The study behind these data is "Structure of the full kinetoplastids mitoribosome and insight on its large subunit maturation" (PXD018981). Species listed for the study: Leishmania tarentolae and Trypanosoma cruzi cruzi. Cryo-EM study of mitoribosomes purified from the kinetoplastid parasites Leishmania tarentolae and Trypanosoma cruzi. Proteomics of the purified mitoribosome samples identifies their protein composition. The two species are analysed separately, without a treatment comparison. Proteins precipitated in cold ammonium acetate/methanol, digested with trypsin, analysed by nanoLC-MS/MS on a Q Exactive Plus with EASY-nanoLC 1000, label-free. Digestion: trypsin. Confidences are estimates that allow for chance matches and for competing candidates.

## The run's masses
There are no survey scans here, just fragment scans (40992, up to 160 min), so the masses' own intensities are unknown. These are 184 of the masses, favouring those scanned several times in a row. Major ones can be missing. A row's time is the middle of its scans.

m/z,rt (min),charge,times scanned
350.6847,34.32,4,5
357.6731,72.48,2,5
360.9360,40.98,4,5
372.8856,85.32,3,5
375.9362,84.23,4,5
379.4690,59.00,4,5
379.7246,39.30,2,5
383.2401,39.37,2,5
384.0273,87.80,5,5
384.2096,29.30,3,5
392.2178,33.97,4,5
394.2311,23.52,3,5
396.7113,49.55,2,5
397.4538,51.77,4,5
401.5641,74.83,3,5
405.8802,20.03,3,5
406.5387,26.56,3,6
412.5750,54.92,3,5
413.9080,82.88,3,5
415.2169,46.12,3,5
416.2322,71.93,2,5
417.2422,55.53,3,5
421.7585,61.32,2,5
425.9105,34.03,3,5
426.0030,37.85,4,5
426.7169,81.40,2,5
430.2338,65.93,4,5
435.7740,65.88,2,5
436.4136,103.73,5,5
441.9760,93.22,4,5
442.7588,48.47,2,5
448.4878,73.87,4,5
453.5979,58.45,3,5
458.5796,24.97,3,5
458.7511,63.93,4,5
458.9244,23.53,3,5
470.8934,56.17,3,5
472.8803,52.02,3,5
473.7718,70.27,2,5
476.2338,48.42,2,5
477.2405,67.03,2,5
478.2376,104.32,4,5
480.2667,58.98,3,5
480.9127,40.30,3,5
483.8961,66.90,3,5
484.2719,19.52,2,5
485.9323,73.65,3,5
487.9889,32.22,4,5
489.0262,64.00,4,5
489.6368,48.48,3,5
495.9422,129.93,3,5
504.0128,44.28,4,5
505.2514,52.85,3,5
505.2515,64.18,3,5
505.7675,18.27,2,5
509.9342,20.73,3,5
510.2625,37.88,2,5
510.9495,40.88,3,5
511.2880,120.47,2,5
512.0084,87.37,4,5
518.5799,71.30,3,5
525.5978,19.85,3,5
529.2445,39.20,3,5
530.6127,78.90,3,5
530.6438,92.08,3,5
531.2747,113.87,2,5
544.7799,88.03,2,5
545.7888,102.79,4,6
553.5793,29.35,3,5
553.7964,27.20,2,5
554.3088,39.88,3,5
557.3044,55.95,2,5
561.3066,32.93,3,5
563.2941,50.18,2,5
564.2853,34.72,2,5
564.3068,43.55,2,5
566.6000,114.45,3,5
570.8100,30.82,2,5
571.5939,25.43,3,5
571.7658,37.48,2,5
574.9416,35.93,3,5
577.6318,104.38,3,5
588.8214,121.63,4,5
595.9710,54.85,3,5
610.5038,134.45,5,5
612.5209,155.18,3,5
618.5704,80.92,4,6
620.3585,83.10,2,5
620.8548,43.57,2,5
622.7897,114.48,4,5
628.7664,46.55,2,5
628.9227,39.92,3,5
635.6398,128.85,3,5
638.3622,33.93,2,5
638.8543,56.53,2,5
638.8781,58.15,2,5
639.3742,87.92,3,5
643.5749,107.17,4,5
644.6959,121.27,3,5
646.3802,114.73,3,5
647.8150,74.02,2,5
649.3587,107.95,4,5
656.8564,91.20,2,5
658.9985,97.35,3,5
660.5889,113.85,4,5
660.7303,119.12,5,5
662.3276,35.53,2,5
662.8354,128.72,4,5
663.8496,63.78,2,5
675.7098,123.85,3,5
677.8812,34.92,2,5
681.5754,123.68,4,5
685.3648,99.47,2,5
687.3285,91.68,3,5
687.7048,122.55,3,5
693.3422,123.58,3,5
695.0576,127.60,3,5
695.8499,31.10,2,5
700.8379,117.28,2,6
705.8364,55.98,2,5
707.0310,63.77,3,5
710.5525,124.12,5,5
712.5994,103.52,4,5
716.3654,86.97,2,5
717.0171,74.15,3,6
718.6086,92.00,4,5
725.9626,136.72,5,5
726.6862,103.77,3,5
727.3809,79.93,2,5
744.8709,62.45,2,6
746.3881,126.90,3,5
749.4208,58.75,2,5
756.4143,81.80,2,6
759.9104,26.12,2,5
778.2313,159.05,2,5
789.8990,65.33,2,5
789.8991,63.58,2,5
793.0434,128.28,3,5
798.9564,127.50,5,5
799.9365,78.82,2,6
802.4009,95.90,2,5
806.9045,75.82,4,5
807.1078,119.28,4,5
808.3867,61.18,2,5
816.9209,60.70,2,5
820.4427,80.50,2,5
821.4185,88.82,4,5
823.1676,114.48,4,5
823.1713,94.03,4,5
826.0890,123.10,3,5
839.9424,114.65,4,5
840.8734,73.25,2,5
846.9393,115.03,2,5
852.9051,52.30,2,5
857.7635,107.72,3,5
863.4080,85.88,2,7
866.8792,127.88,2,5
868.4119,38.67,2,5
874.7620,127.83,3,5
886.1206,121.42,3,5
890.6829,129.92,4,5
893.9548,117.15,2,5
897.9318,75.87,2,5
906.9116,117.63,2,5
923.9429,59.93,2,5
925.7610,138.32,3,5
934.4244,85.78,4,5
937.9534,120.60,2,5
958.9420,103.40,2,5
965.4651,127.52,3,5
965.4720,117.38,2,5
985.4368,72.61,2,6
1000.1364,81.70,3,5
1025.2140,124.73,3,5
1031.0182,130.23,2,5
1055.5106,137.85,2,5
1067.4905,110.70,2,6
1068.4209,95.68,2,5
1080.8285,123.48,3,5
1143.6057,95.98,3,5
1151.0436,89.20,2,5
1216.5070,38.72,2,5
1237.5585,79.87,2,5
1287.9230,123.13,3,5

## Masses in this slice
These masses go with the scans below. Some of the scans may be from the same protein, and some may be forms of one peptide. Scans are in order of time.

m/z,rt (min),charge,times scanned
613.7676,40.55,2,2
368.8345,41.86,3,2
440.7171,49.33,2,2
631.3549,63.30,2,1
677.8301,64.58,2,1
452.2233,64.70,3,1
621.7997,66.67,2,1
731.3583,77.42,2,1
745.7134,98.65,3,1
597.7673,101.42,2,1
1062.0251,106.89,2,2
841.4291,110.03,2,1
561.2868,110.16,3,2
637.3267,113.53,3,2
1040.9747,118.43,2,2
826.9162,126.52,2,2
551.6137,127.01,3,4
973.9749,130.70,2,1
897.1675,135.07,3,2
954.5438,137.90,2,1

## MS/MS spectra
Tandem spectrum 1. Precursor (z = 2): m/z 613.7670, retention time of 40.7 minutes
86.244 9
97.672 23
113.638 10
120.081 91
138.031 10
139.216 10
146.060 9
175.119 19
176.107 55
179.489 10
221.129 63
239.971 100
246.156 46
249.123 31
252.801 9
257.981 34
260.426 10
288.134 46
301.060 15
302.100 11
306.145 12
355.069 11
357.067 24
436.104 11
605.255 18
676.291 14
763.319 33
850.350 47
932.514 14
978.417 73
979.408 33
Explained peaks: [(175.12, "y(1) +R"), (246.16, "y(2) +A"), (605.26, "y(5) +EDD"), (676.29, "y(6) +A"), (763.32, "y(7) +S"), (850.35, "y(8) +S"), (978.42, "y(10) +GA"), (249.12, "b(2) +FT"), (306.15, "b(3) +G"), (288.13, "b(3)-H2O"), (221.13, "a(2)"), (302.10, "DDA internal"), (120.08, "F immonium")]
Possible sequences:
1. FTGASSAEDDAR (0.99)

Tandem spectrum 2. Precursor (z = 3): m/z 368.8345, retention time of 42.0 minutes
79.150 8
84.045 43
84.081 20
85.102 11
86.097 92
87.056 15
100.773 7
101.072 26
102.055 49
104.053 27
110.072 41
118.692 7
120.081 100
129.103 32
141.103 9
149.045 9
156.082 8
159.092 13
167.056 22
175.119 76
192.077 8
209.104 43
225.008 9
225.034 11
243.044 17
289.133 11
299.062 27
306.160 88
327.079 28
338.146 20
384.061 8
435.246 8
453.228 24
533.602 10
Explained peaks: [(175.12, "y(1) +R"), (306.16, "y(2) +M"), (453.23, "y(3) +F"), (209.10, "b(2) +AH"), (338.15, "b(3) +E"), (289.13, "y(2)-NH3"), (84.05, "E-H2O immonium"), (87.06, "N immonium"), (102.06, "E immonium"), (104.05, "M immonium"), (110.07, "H immonium"), (120.08, "F immonium")]
Possible sequences:
1. AHEANEFMR (0.99)

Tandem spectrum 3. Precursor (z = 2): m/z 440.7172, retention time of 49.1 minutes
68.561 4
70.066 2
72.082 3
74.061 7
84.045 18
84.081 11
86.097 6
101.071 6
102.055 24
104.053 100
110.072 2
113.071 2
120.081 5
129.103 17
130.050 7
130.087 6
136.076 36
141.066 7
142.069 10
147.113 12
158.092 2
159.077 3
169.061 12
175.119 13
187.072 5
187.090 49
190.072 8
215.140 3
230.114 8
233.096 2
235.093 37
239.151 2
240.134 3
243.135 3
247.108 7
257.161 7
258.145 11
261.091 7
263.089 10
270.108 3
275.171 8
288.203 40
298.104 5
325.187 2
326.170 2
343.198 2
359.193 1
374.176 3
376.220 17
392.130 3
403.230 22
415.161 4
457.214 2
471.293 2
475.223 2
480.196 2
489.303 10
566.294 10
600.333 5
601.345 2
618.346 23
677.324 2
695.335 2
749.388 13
Explained peaks: [(147.11, "y(1) +K"), (275.17, "y(2) +Q"), (376.22, "y(3) +T"), (489.30, "y(4) +L"), (618.35, "y(5) +E"), (749.39, "y(6) +M"), (263.09, "b(2) +MM"), (392.13, "b(3) +E"), (129.10, "y(1)-H2O"), (130.09, "y(1)-NH3"), (257.16, "y(2)-H2O"), (258.15, "y(2)-NH3"), (359.19, "y(3)-NH3"), (471.29, "y(4)-H2O"), (600.33, "y(5)-H2O"), (235.09, "a(2)"), (325.19, "LTQ-H2O internal"), (343.20, "LTQ internal"), (374.18, "MEL internal"), (475.22, "MELT internal"), (74.06, "T immonium"), (84.05, "E-H2O immonium"), (84.08, "K-NH3 immonium"), (86.10, "L/I immonium"), (101.07, "Q immonium"), (102.06, "E immonium"), (104.05, "M immonium")]
Possible sequences:
1. MMELTQK (0.99)

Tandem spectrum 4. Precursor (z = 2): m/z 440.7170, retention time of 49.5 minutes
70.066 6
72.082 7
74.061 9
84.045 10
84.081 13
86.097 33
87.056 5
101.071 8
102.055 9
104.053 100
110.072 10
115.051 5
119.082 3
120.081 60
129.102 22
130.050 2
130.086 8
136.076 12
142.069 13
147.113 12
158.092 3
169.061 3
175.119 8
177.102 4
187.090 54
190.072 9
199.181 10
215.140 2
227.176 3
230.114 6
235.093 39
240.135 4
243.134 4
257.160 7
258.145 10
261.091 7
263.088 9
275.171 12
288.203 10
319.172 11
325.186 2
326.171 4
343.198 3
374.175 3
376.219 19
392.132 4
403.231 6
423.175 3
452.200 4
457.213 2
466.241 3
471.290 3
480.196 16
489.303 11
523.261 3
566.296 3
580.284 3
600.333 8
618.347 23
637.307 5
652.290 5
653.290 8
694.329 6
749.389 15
Same precursor as scan 3 and at about the same time. Shared peaks include scan 3's b(2), b(3), y(1), y(2), y(3), y(4), y(5) and y(6).
Explained peaks: [(147.11, "y(1) +K"), (275.17, "y(2) +Q"), (376.22, "y(3) +T"), (489.30, "y(4) +L"), (618.35, "y(5) +E"), (749.39, "y(6) +M"), (263.09, "b(2) +MM"), (392.13, "b(3) +E"), (129.10, "y(1)-H2O"), (130.09, "y(1)-NH3"), (257.16, "y(2)-H2O"), (258.15, "y(2)-NH3"), (471.29, "y(4)-H2O"), (600.33, "y(5)-H2O"), (235.09, "a(2)"), (215.14, "LT internal"), (230.11, "TQ internal"), (243.13, "EL internal"), (261.09, "ME internal"), (325.19, "LTQ-H2O internal"), (343.20, "LTQ internal"), (374.18, "MEL internal"), (74.06, "T immonium"), (84.05, "E-H2O immonium"), (84.08, "K-NH3 immonium"), (86.10, "L/I immonium"), (101.07, "Q immonium"), (102.06, "E immonium"), (104.05, "M immonium")]
Possible sequences:
1. MMELTQK (0.99)
Likely co-fragmented peptide: HGGGGGGFGGGGFGSR (3+, m/z 440.87): y(1) 175.12, y(3) 319.17, b(6) 423.18, y(4) 466.24, b(7) 480.20, y(5) 523.26, y(6) 580.28, y(7) 637.31, y(8) 694.33

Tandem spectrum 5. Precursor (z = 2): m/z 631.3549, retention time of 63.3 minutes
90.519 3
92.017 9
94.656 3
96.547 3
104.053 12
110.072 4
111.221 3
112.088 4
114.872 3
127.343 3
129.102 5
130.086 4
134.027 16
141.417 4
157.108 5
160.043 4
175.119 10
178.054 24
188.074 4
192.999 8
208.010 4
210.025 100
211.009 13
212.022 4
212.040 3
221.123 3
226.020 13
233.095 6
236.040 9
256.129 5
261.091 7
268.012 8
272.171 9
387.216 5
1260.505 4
Explained peaks: [(175.12, "y(1) +R"), (272.17, "y(2) +P"), (157.11, "y(1)-H2O"), (112.09, "R-NH3 immonium")]
Possible sequences:
1. KSFSPRTVSPR (0.55)

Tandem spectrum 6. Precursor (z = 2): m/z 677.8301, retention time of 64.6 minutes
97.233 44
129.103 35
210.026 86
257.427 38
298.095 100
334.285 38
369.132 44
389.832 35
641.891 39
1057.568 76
Explained peaks: [(1057.57, "y(10)"), (298.10, "b(2) +C[+57.0215]H"), (369.13, "b(3) +A")]
Possible sequences:
1. C[+57.0215]HALENLGVEGR (0.60)

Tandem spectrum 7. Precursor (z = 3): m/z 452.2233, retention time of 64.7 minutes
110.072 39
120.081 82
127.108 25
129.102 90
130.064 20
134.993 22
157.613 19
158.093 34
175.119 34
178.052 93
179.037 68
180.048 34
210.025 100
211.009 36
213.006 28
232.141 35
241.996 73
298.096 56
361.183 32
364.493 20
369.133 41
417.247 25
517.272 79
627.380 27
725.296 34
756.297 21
Explained peaks: [(175.12, "y(1) +R"), (232.14, "y(2) +G"), (361.18, "y(3) +E"), (517.27, "y(5) +GV"), (298.10, "b(2) +C[+57.0215]H"), (369.13, "b(3) +A"), (725.30, "b(6) +LEN"), (158.09, "y(1)-NH3"), (110.07, "H immonium")]
Possible sequences:
1. C[+57.0215]HALENLGVEGR (0.99)

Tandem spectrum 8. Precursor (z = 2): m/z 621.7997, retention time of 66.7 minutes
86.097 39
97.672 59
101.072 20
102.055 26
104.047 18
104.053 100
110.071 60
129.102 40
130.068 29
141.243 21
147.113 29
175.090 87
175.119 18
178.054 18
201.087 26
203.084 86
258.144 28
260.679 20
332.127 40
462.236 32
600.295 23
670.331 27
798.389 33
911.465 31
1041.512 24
Explained peaks: [(147.11, "y(1) +K"), (462.24, "y(3) +WE"), (670.33, "y(5) +AH"), (798.39, "y(6) +Q"), (911.47, "y(7) +L"), (203.08, "b(2) +MA"), (332.13, "b(3) +E"), (129.10, "y(1)-H2O"), (258.14, "y(2)-H2O"), (175.09, "a(2)"), (201.09, "AE internal"), (86.10, "L/I immonium"), (101.07, "Q immonium"), (102.06, "E immonium"), (104.05, "M immonium"), (110.07, "H immonium")]
Possible sequences:
1. MAELQAHWEK (0.99)

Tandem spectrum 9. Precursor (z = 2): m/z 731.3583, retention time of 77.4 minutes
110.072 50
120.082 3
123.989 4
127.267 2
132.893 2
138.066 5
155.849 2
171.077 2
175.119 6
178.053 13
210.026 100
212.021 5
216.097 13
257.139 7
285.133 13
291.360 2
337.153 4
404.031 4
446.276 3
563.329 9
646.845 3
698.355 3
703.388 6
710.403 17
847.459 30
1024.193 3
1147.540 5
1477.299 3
Explained peaks: [(175.12, "y(1) +R"), (446.28, "y(4) +LAS"), (698.36, "y(6) +HD"), (1147.54, "y(10)"), (216.10, "b(3) +SGA"), (110.07, "H immonium")]
Possible sequences:
1. SGAVSQAYHDLASR (0.90)

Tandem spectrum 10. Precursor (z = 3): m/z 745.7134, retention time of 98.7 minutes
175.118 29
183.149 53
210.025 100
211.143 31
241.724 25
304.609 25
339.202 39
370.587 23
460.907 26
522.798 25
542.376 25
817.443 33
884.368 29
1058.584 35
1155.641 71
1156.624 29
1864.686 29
Explained peaks: [(175.12, "y(1) +R"), (817.44, "y(6)"), (1058.58, "y(8) +LQ"), (1155.64, "y(9) +P"), (884.37, "b(8)"), (339.20, "PLQ internal")]
Possible sequences:
1. VDTHQSSEPVPLQLQC[+57.0215]LQR (0.90)

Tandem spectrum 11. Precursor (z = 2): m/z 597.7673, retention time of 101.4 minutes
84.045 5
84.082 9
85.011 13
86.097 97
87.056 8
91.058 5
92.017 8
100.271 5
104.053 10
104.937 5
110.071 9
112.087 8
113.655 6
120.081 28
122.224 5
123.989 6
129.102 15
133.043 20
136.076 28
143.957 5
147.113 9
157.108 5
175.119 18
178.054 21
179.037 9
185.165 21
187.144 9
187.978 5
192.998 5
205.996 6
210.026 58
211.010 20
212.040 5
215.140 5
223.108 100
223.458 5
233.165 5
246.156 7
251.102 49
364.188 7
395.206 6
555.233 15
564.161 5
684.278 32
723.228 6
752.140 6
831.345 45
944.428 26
Explained peaks: [(175.12, "y(1) +R"), (395.21, "y(3) +YG"), (555.23, "y(4) +C[+57.0215]"), (684.28, "y(5) +E"), (831.35, "y(6) +F"), (944.43, "y(7) +L"), (251.10, "b(2) +SY"), (364.19, "b(3) +L"), (157.11, "y(1)-H2O"), (223.11, "a(2)"), (84.05, "E-H2O immonium"), (86.10, "L/I immonium"), (112.09, "R-NH3 immonium"), (120.08, "F immonium"), (133.04, "C(cam) immonium"), (136.08, "Y immonium")]
Possible sequences:
1. SYLFEC[+57.0215]YGR (0.99)

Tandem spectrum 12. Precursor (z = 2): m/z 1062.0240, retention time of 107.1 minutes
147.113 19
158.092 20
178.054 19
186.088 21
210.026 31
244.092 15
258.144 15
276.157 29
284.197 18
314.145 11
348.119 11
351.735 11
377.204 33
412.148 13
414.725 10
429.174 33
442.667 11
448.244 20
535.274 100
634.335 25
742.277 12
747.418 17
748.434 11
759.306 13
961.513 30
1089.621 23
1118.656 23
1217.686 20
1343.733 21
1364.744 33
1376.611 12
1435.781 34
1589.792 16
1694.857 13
Explained peaks: none made
Possible sequences: unknown

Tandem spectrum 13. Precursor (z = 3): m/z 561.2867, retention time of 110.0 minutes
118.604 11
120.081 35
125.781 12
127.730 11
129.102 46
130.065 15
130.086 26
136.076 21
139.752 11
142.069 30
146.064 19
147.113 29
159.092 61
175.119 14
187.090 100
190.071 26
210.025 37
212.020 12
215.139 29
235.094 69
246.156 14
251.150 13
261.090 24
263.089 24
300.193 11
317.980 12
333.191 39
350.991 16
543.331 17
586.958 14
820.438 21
Explained peaks: [(147.11, "y(1) +K"), (333.19, "y(2) +W"), (543.33, "y(4) +PL"), (820.44, "y(6) +YN"), (263.09, "b(2) +MM"), (129.10, "y(1)-H2O"), (130.09, "y(1)-NH3"), (235.09, "a(2)"), (136.08, "Y immonium"), (159.09, "W immonium")]
Possible sequences:
1. MMELTQKYNPLWK (0.90)

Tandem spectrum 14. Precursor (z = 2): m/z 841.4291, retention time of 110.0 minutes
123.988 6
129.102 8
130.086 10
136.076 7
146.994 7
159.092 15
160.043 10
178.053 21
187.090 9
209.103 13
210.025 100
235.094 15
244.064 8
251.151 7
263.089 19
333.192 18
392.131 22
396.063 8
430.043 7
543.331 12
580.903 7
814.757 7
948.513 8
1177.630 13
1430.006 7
The same neutral mass as scan 13, at another charge and at about the same time. Shared peaks include scan 13's b(2), y(2) and y(4).
Explained peaks: [(333.19, "y(2) +WK"), (543.33, "y(4) +PL"), (948.51, "y(7) +KYN"), (1177.63, "y(9) +TQ"), (263.09, "b(2) +MM"), (392.13, "b(3) +E"), (129.10, "y(1)-H2O"), (130.09, "y(1)-NH3"), (235.09, "a(2)"), (136.08, "Y immonium"), (159.09, "W immonium")]
Possible sequences:
1. MMELTQKYNPLWK (0.99)

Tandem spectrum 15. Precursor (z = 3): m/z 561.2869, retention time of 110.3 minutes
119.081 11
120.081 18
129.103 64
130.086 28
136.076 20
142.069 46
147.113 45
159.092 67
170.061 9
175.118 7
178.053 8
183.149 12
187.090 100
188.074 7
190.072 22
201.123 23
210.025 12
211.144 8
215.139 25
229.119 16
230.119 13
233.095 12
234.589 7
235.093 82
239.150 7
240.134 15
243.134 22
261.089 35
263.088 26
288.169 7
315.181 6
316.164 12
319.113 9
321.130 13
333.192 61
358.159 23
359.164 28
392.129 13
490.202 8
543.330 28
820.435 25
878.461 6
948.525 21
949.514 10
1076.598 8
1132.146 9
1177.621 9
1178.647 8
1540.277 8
The same precursor as scan 13 and at about the same time. Recurring here: scan 13's b(2), y(1), y(2), y(4) and y(6).
Explained peaks: [(147.11, "y(1) +K"), (333.19, "y(2) +W"), (543.33, "y(4) +PL"), (820.44, "y(6) +YN"), (948.53, "y(7) +K"), (1076.60, "y(8) +Q"), (263.09, "b(2) +MM"), (392.13, "b(3) +E"), (129.10, "y(1)-H2O"), (130.09, "y(1)-NH3"), (315.18, "y(2)-H2O"), (316.16, "y(2)-NH3"), (235.09, "a(2)"), (183.15, "PL-CO internal"), (211.14, "PL internal"), (215.14, "LT internal"), (233.10, "ME-CO internal"), (243.13, "EL internal"), (261.09, "ME internal"), (136.08, "Y immonium"), (159.09, "W immonium")]
Possible sequences:
1. MMELTQKYNPLWK (0.99)

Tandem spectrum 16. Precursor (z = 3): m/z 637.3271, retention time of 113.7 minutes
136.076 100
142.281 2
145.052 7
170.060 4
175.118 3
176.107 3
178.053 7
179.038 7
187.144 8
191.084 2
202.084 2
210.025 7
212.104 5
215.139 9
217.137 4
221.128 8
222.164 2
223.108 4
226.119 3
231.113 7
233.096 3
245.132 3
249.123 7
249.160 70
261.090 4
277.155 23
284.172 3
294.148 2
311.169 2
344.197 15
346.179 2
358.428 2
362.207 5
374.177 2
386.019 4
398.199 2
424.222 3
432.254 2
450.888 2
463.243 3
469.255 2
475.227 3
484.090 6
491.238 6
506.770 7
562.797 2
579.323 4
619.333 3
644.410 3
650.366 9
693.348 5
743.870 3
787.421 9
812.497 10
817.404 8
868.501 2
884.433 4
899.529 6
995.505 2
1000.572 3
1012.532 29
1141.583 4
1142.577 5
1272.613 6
Explained peaks: [(432.25, "y(3) +REK"), (579.32, "y(4) +F"), (650.37, "y(5) +A"), (787.42, "y(6) +H"), (1012.53, "y(8) +PQ"), (506.77, "y(8)++"), (1141.58, "y(9) +E"), (1272.61, "y(10) +M"), (693.35, "y(11)++ +L"), (743.87, "y(12)++ +T"), (817.40, "y(13)++ +F"), (277.16, "b(2) +YL"), (424.22, "b(3) +F"), (995.51, "b(8)"), (249.16, "a(2)"), (187.14, "TL-CO internal"), (215.14, "TL internal"), (217.14, "LM-CO internal"), (221.13, "FT-CO internal"), (226.12, "PQ internal"), (231.11, "FT-H2O internal"), (233.10, "ME-CO internal"), (245.13, "LM internal"), (249.12, "FT internal"), (261.09, "ME internal"), (344.20, "LFT-H2O internal"), (346.18, "TLM internal"), (362.21, "LFT internal"), (374.18, "LME internal"), (136.08, "Y immonium"), (1142.58, "y(9) isotope")]
Possible sequences:
1. YLFTLMEPQHAFREK (0.99)

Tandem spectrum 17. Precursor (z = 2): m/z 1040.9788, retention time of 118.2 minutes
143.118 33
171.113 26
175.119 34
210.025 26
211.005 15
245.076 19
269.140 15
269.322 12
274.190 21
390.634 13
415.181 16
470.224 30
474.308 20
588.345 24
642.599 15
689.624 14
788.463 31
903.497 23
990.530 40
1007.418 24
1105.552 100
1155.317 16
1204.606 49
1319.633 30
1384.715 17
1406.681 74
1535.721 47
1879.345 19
Explained peaks: [(175.12, "y(1) +R"), (274.19, "y(2) +V"), (474.31, "y(4) +TV"), (588.35, "y(5) +N"), (788.46, "y(7) +SI"), (903.50, "y(8) +D"), (990.53, "y(9) +S"), (1105.55, "y(10) +D"), (1204.61, "y(11) +V"), (1319.63, "y(12) +D"), (1406.68, "y(13) +S"), (1535.72, "y(14) +E"), (171.11, "b(2) +GI"), (415.18, "b(4) +ED"), (143.12, "a(2)"), (245.08, "ED internal")]
Possible sequences:
1. GIEDMESDVDSDSINTVVR (0.90)

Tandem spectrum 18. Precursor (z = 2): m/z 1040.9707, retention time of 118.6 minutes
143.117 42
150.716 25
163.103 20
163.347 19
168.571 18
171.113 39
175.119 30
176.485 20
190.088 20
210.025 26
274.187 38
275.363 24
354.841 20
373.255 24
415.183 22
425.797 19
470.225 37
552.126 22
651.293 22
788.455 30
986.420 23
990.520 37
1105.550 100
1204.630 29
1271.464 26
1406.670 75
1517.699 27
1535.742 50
Same precursor as scan 17 and at about the same time. Recurring here: that scan's y(1), y(2), y(7), y(9), y(10), y(11), y(13) and y(14).
Explained peaks: [(175.12, "y(1) +R"), (274.19, "y(2) +V"), (373.26, "y(3) +V"), (788.46, "y(7)"), (990.52, "y(9) +SD"), (1105.55, "y(10) +D"), (1204.63, "y(11) +V"), (1406.67, "y(13) +SD"), (1535.74, "y(14) +E"), (171.11, "b(2) +GI"), (415.18, "b(4) +ED"), (1517.70, "y(14)-H2O"), (143.12, "a(2)")]
Possible sequences:
1. GIEDMESDVDSDSINTVVR (0.99)

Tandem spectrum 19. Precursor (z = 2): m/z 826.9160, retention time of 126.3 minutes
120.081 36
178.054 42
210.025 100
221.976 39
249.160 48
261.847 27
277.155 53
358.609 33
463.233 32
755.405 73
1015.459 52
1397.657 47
Against scan 16, the neutral mass is about 257.14 Da lighter. Recurring here: scan 16's b(2). Moved by the same mass: that scan's y(8) to 755.41 (y(6) here), y(10) to 1015.46 (y(8) here).
Explained peaks: [(755.41, "y(6)"), (1015.46, "y(8) +ME"), (277.16, "b(2) +YL"), (249.16, "a(2)"), (120.08, "F immonium")]
Possible sequences:
1. YLFTLMEPQHAFR (0.90)

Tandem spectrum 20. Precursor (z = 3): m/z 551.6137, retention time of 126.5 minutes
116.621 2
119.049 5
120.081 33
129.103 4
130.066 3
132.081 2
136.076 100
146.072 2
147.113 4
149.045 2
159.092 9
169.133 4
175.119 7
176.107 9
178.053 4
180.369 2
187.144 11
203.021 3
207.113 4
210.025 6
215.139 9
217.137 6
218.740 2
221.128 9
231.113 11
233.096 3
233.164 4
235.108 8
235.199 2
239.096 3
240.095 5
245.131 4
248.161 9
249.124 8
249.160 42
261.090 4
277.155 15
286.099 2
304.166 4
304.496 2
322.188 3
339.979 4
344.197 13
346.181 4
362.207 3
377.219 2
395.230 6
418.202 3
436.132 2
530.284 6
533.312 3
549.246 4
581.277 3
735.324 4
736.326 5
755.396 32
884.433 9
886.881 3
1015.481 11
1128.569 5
Same neutral mass as scan 19, at another charge and at about the same time. Recurring here: that scan's b(2), y(6) and y(8).
Explained peaks: [(175.12, "y(1) +R"), (322.19, "y(2) +F"), (530.28, "y(4) +HA"), (755.40, "y(6) +PQ"), (884.43, "y(7) +E"), (1015.48, "y(8) +M"), (1128.57, "y(9) +L"), (277.16, "b(2) +YL"), (249.16, "a(2)"), (187.14, "TL-CO internal"), (215.14, "TL internal"), (217.14, "LM-CO internal"), (221.13, "FT-CO internal"), (231.11, "FT-H2O internal"), (233.10, "ME-CO internal"), (245.13, "LM internal"), (249.12, "FT internal"), (261.09, "ME internal"), (344.20, "LFT-H2O internal"), (346.18, "TLM internal"), (362.21, "LFT internal"), (120.08, "F immonium"), (136.08, "Y immonium")]
Possible sequences:
1. YLFTLMEPQHAFR (0.99)

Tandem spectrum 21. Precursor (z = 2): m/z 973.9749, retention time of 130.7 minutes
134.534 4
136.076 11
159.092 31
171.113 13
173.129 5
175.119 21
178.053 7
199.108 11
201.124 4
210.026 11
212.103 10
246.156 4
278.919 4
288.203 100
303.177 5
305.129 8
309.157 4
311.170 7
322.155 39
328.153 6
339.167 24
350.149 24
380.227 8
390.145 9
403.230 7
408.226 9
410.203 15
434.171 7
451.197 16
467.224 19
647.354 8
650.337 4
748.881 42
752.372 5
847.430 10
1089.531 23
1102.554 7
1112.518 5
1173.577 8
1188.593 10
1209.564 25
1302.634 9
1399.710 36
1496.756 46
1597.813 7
Explained peaks: [(175.12, "y(1) +R"), (288.20, "y(2) +I"), (403.23, "y(3) +D"), (647.35, "y(5) +ML"), (847.43, "y(7) +AE"), (1089.53, "y(9) +NQ"), (1188.59, "y(10) +V"), (1302.63, "y(11) +N"), (1399.71, "y(12) +P"), (1496.76, "y(13) +P"), (748.88, "y(13)++"), (1597.81, "y(14) +T"), (350.15, "b(2) +WY"), (451.20, "b(3) +T"), (322.16, "a(2)"), (171.11, "TP-CO internal"), (199.11, "TP internal"), (212.10, "PN internal"), (309.16, "PPN internal"), (311.17, "PNV internal"), (408.23, "PPNV internal"), (410.20, "TPPN internal"), (136.08, "Y immonium"), (159.09, "W immonium")]
Possible sequences:
1. WYTPPNVNQAEMLDIR (0.99)

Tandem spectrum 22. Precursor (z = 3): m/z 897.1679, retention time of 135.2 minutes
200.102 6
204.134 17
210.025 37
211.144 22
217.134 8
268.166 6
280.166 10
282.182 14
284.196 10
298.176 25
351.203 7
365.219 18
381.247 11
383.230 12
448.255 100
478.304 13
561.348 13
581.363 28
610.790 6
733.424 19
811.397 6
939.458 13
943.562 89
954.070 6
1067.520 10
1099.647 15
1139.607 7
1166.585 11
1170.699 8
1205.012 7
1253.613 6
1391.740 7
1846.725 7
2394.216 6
Explained peaks: [(204.13, "y(2) +GK"), (351.20, "y(3) +F"), (448.26, "y(4) +P"), (561.35, "y(5) +I"), (733.42, "y(7) +AT"), (943.56, "y(9) +PI"), (1099.65, "y(11) +GV"), (1170.70, "y(12) +A"), (284.20, "b(3) +AVL"), (381.25, "b(4) +P"), (581.36, "b(6) +LS"), (1391.74, "b(16)"), (200.10, "QA internal"), (211.14, "LP internal"), (280.17, "PLS-H2O internal"), (282.18, "PIA internal"), (298.18, "PLS internal"), (383.23, "PIAT internal")]
Possible sequences:
1. AVLPLSPPSSAGGSGLQAGVPIATIPFGK (0.90)

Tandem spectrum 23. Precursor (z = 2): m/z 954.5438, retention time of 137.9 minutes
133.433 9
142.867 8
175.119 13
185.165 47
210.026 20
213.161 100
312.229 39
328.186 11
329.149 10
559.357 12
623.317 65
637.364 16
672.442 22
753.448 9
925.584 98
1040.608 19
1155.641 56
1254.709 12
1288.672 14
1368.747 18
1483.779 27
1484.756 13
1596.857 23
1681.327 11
Explained peaks: [(175.12, "y(1) +R"), (559.36, "y(5)"), (672.44, "y(6) +L"), (925.58, "y(9) +PGV"), (1040.61, "y(10) +D"), (1155.64, "y(11) +D"), (1254.71, "y(12) +V"), (1368.75, "y(13) +N"), (1483.78, "y(14) +D"), (1596.86, "y(15) +L"), (213.16, "b(2) +VL"), (312.23, "b(3) +V"), (753.45, "b(7)"), (637.36, "b(6)-NH3"), (185.17, "a(2)"), (328.19, "VLD internal")]
Possible sequences:
1. VLVLDNVDDPGVLGTLLR (0.99)

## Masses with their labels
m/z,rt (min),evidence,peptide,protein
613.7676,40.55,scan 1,FTGASSAEDDAR,tRNA/rRNA methyltransferase SpoU type domain-containing protein (A0A640KZ34)
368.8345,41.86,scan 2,AHEANEFMR,tRNA/rRNA methyltransferase SpoU type domain-containing protein (A0A640KZ34)
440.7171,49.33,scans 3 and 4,MMELTQK,Uncharacterized protein (A0A640KKK9)
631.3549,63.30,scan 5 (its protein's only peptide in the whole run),KSFSPRTVSPR (uncertain),"Uncharacterized protein (A0A640KV77), if the peptide is right (rests on one peptide)"
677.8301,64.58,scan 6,C[+57.0215]HALENLGVEGR (uncertain),"G domain-containing protein (A0A640KLT9), if the peptide is right"
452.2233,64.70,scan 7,C[+57.0215]HALENLGVEGR,G domain-containing protein (A0A640KLT9)
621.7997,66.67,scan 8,MAELQAHWEK,G domain-containing protein (A0A640KLT9)
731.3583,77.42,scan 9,SGAVSQAYHDLASR,60S ribosomal protein L18a (A0A640KYG5)
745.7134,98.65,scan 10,VDTHQSSEPVPLQLQC[+57.0215]LQR,G domain-containing protein (A0A640KLT9)
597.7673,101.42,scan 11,SYLFEC[+57.0215]YGR,G domain-containing protein (A0A640KLT9)
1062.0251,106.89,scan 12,unlabelled,-
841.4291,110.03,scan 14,MMELTQKYNPLWK,Uncharacterized protein (A0A640KKK9)
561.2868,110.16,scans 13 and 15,MMELTQKYNPLWK,Uncharacterized protein (A0A640KKK9)
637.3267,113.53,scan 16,YLFTLMEPQHAFREK,Uncharacterized protein (A0A640KKK9)
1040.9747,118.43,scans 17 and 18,GIEDMESDVDSDSINTVVR,G domain-containing protein (A0A640KLT9)
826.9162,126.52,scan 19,YLFTLMEPQHAFR,Uncharacterized protein (A0A640KKK9)
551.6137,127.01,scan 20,YLFTLMEPQHAFR,Uncharacterized protein (A0A640KKK9)
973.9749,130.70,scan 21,WYTPPNVNQAEMLDIR,G domain-containing protein (A0A640KLT9)
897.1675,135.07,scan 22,AVLPLSPPSSAGGSGLQAGVPIATIPFGK,G domain-containing protein (A0A640KLT9)
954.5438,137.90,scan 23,VLVLDNVDDPGVLGTLLR,tRNA/rRNA methyltransferase SpoU type domain-containing protein (A0A640KZ34)

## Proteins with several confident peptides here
- Scans 1, 2 and 23: 3 peptides of tRNA/rRNA methyltransferase SpoU type domain-containing protein (LtaPh_3529100, A0A640KZ34). These scans cover residues 316-333, 482-493 and 603-611 of its 695 residues.
- Scans 3, 4, 13, 14, 15, 16, 19 and 20: 4 peptides of Uncharacterized protein (LtaPh_2900400, A0A640KKK9). These scans cover residues 249-263 and 268-280 of its 283 residues.
- Scans 7, 8, 10, 11, 17, 18, 21 and 22: 7 peptides of G domain-containing protein (LtaPh_3009700, A0A640KLT9). These scans cover residues 160-188, 197-215, 404-413, 447-458, 649-664, 850-858 and 925-943 of its 997 residues. Scan 6 may belong here too.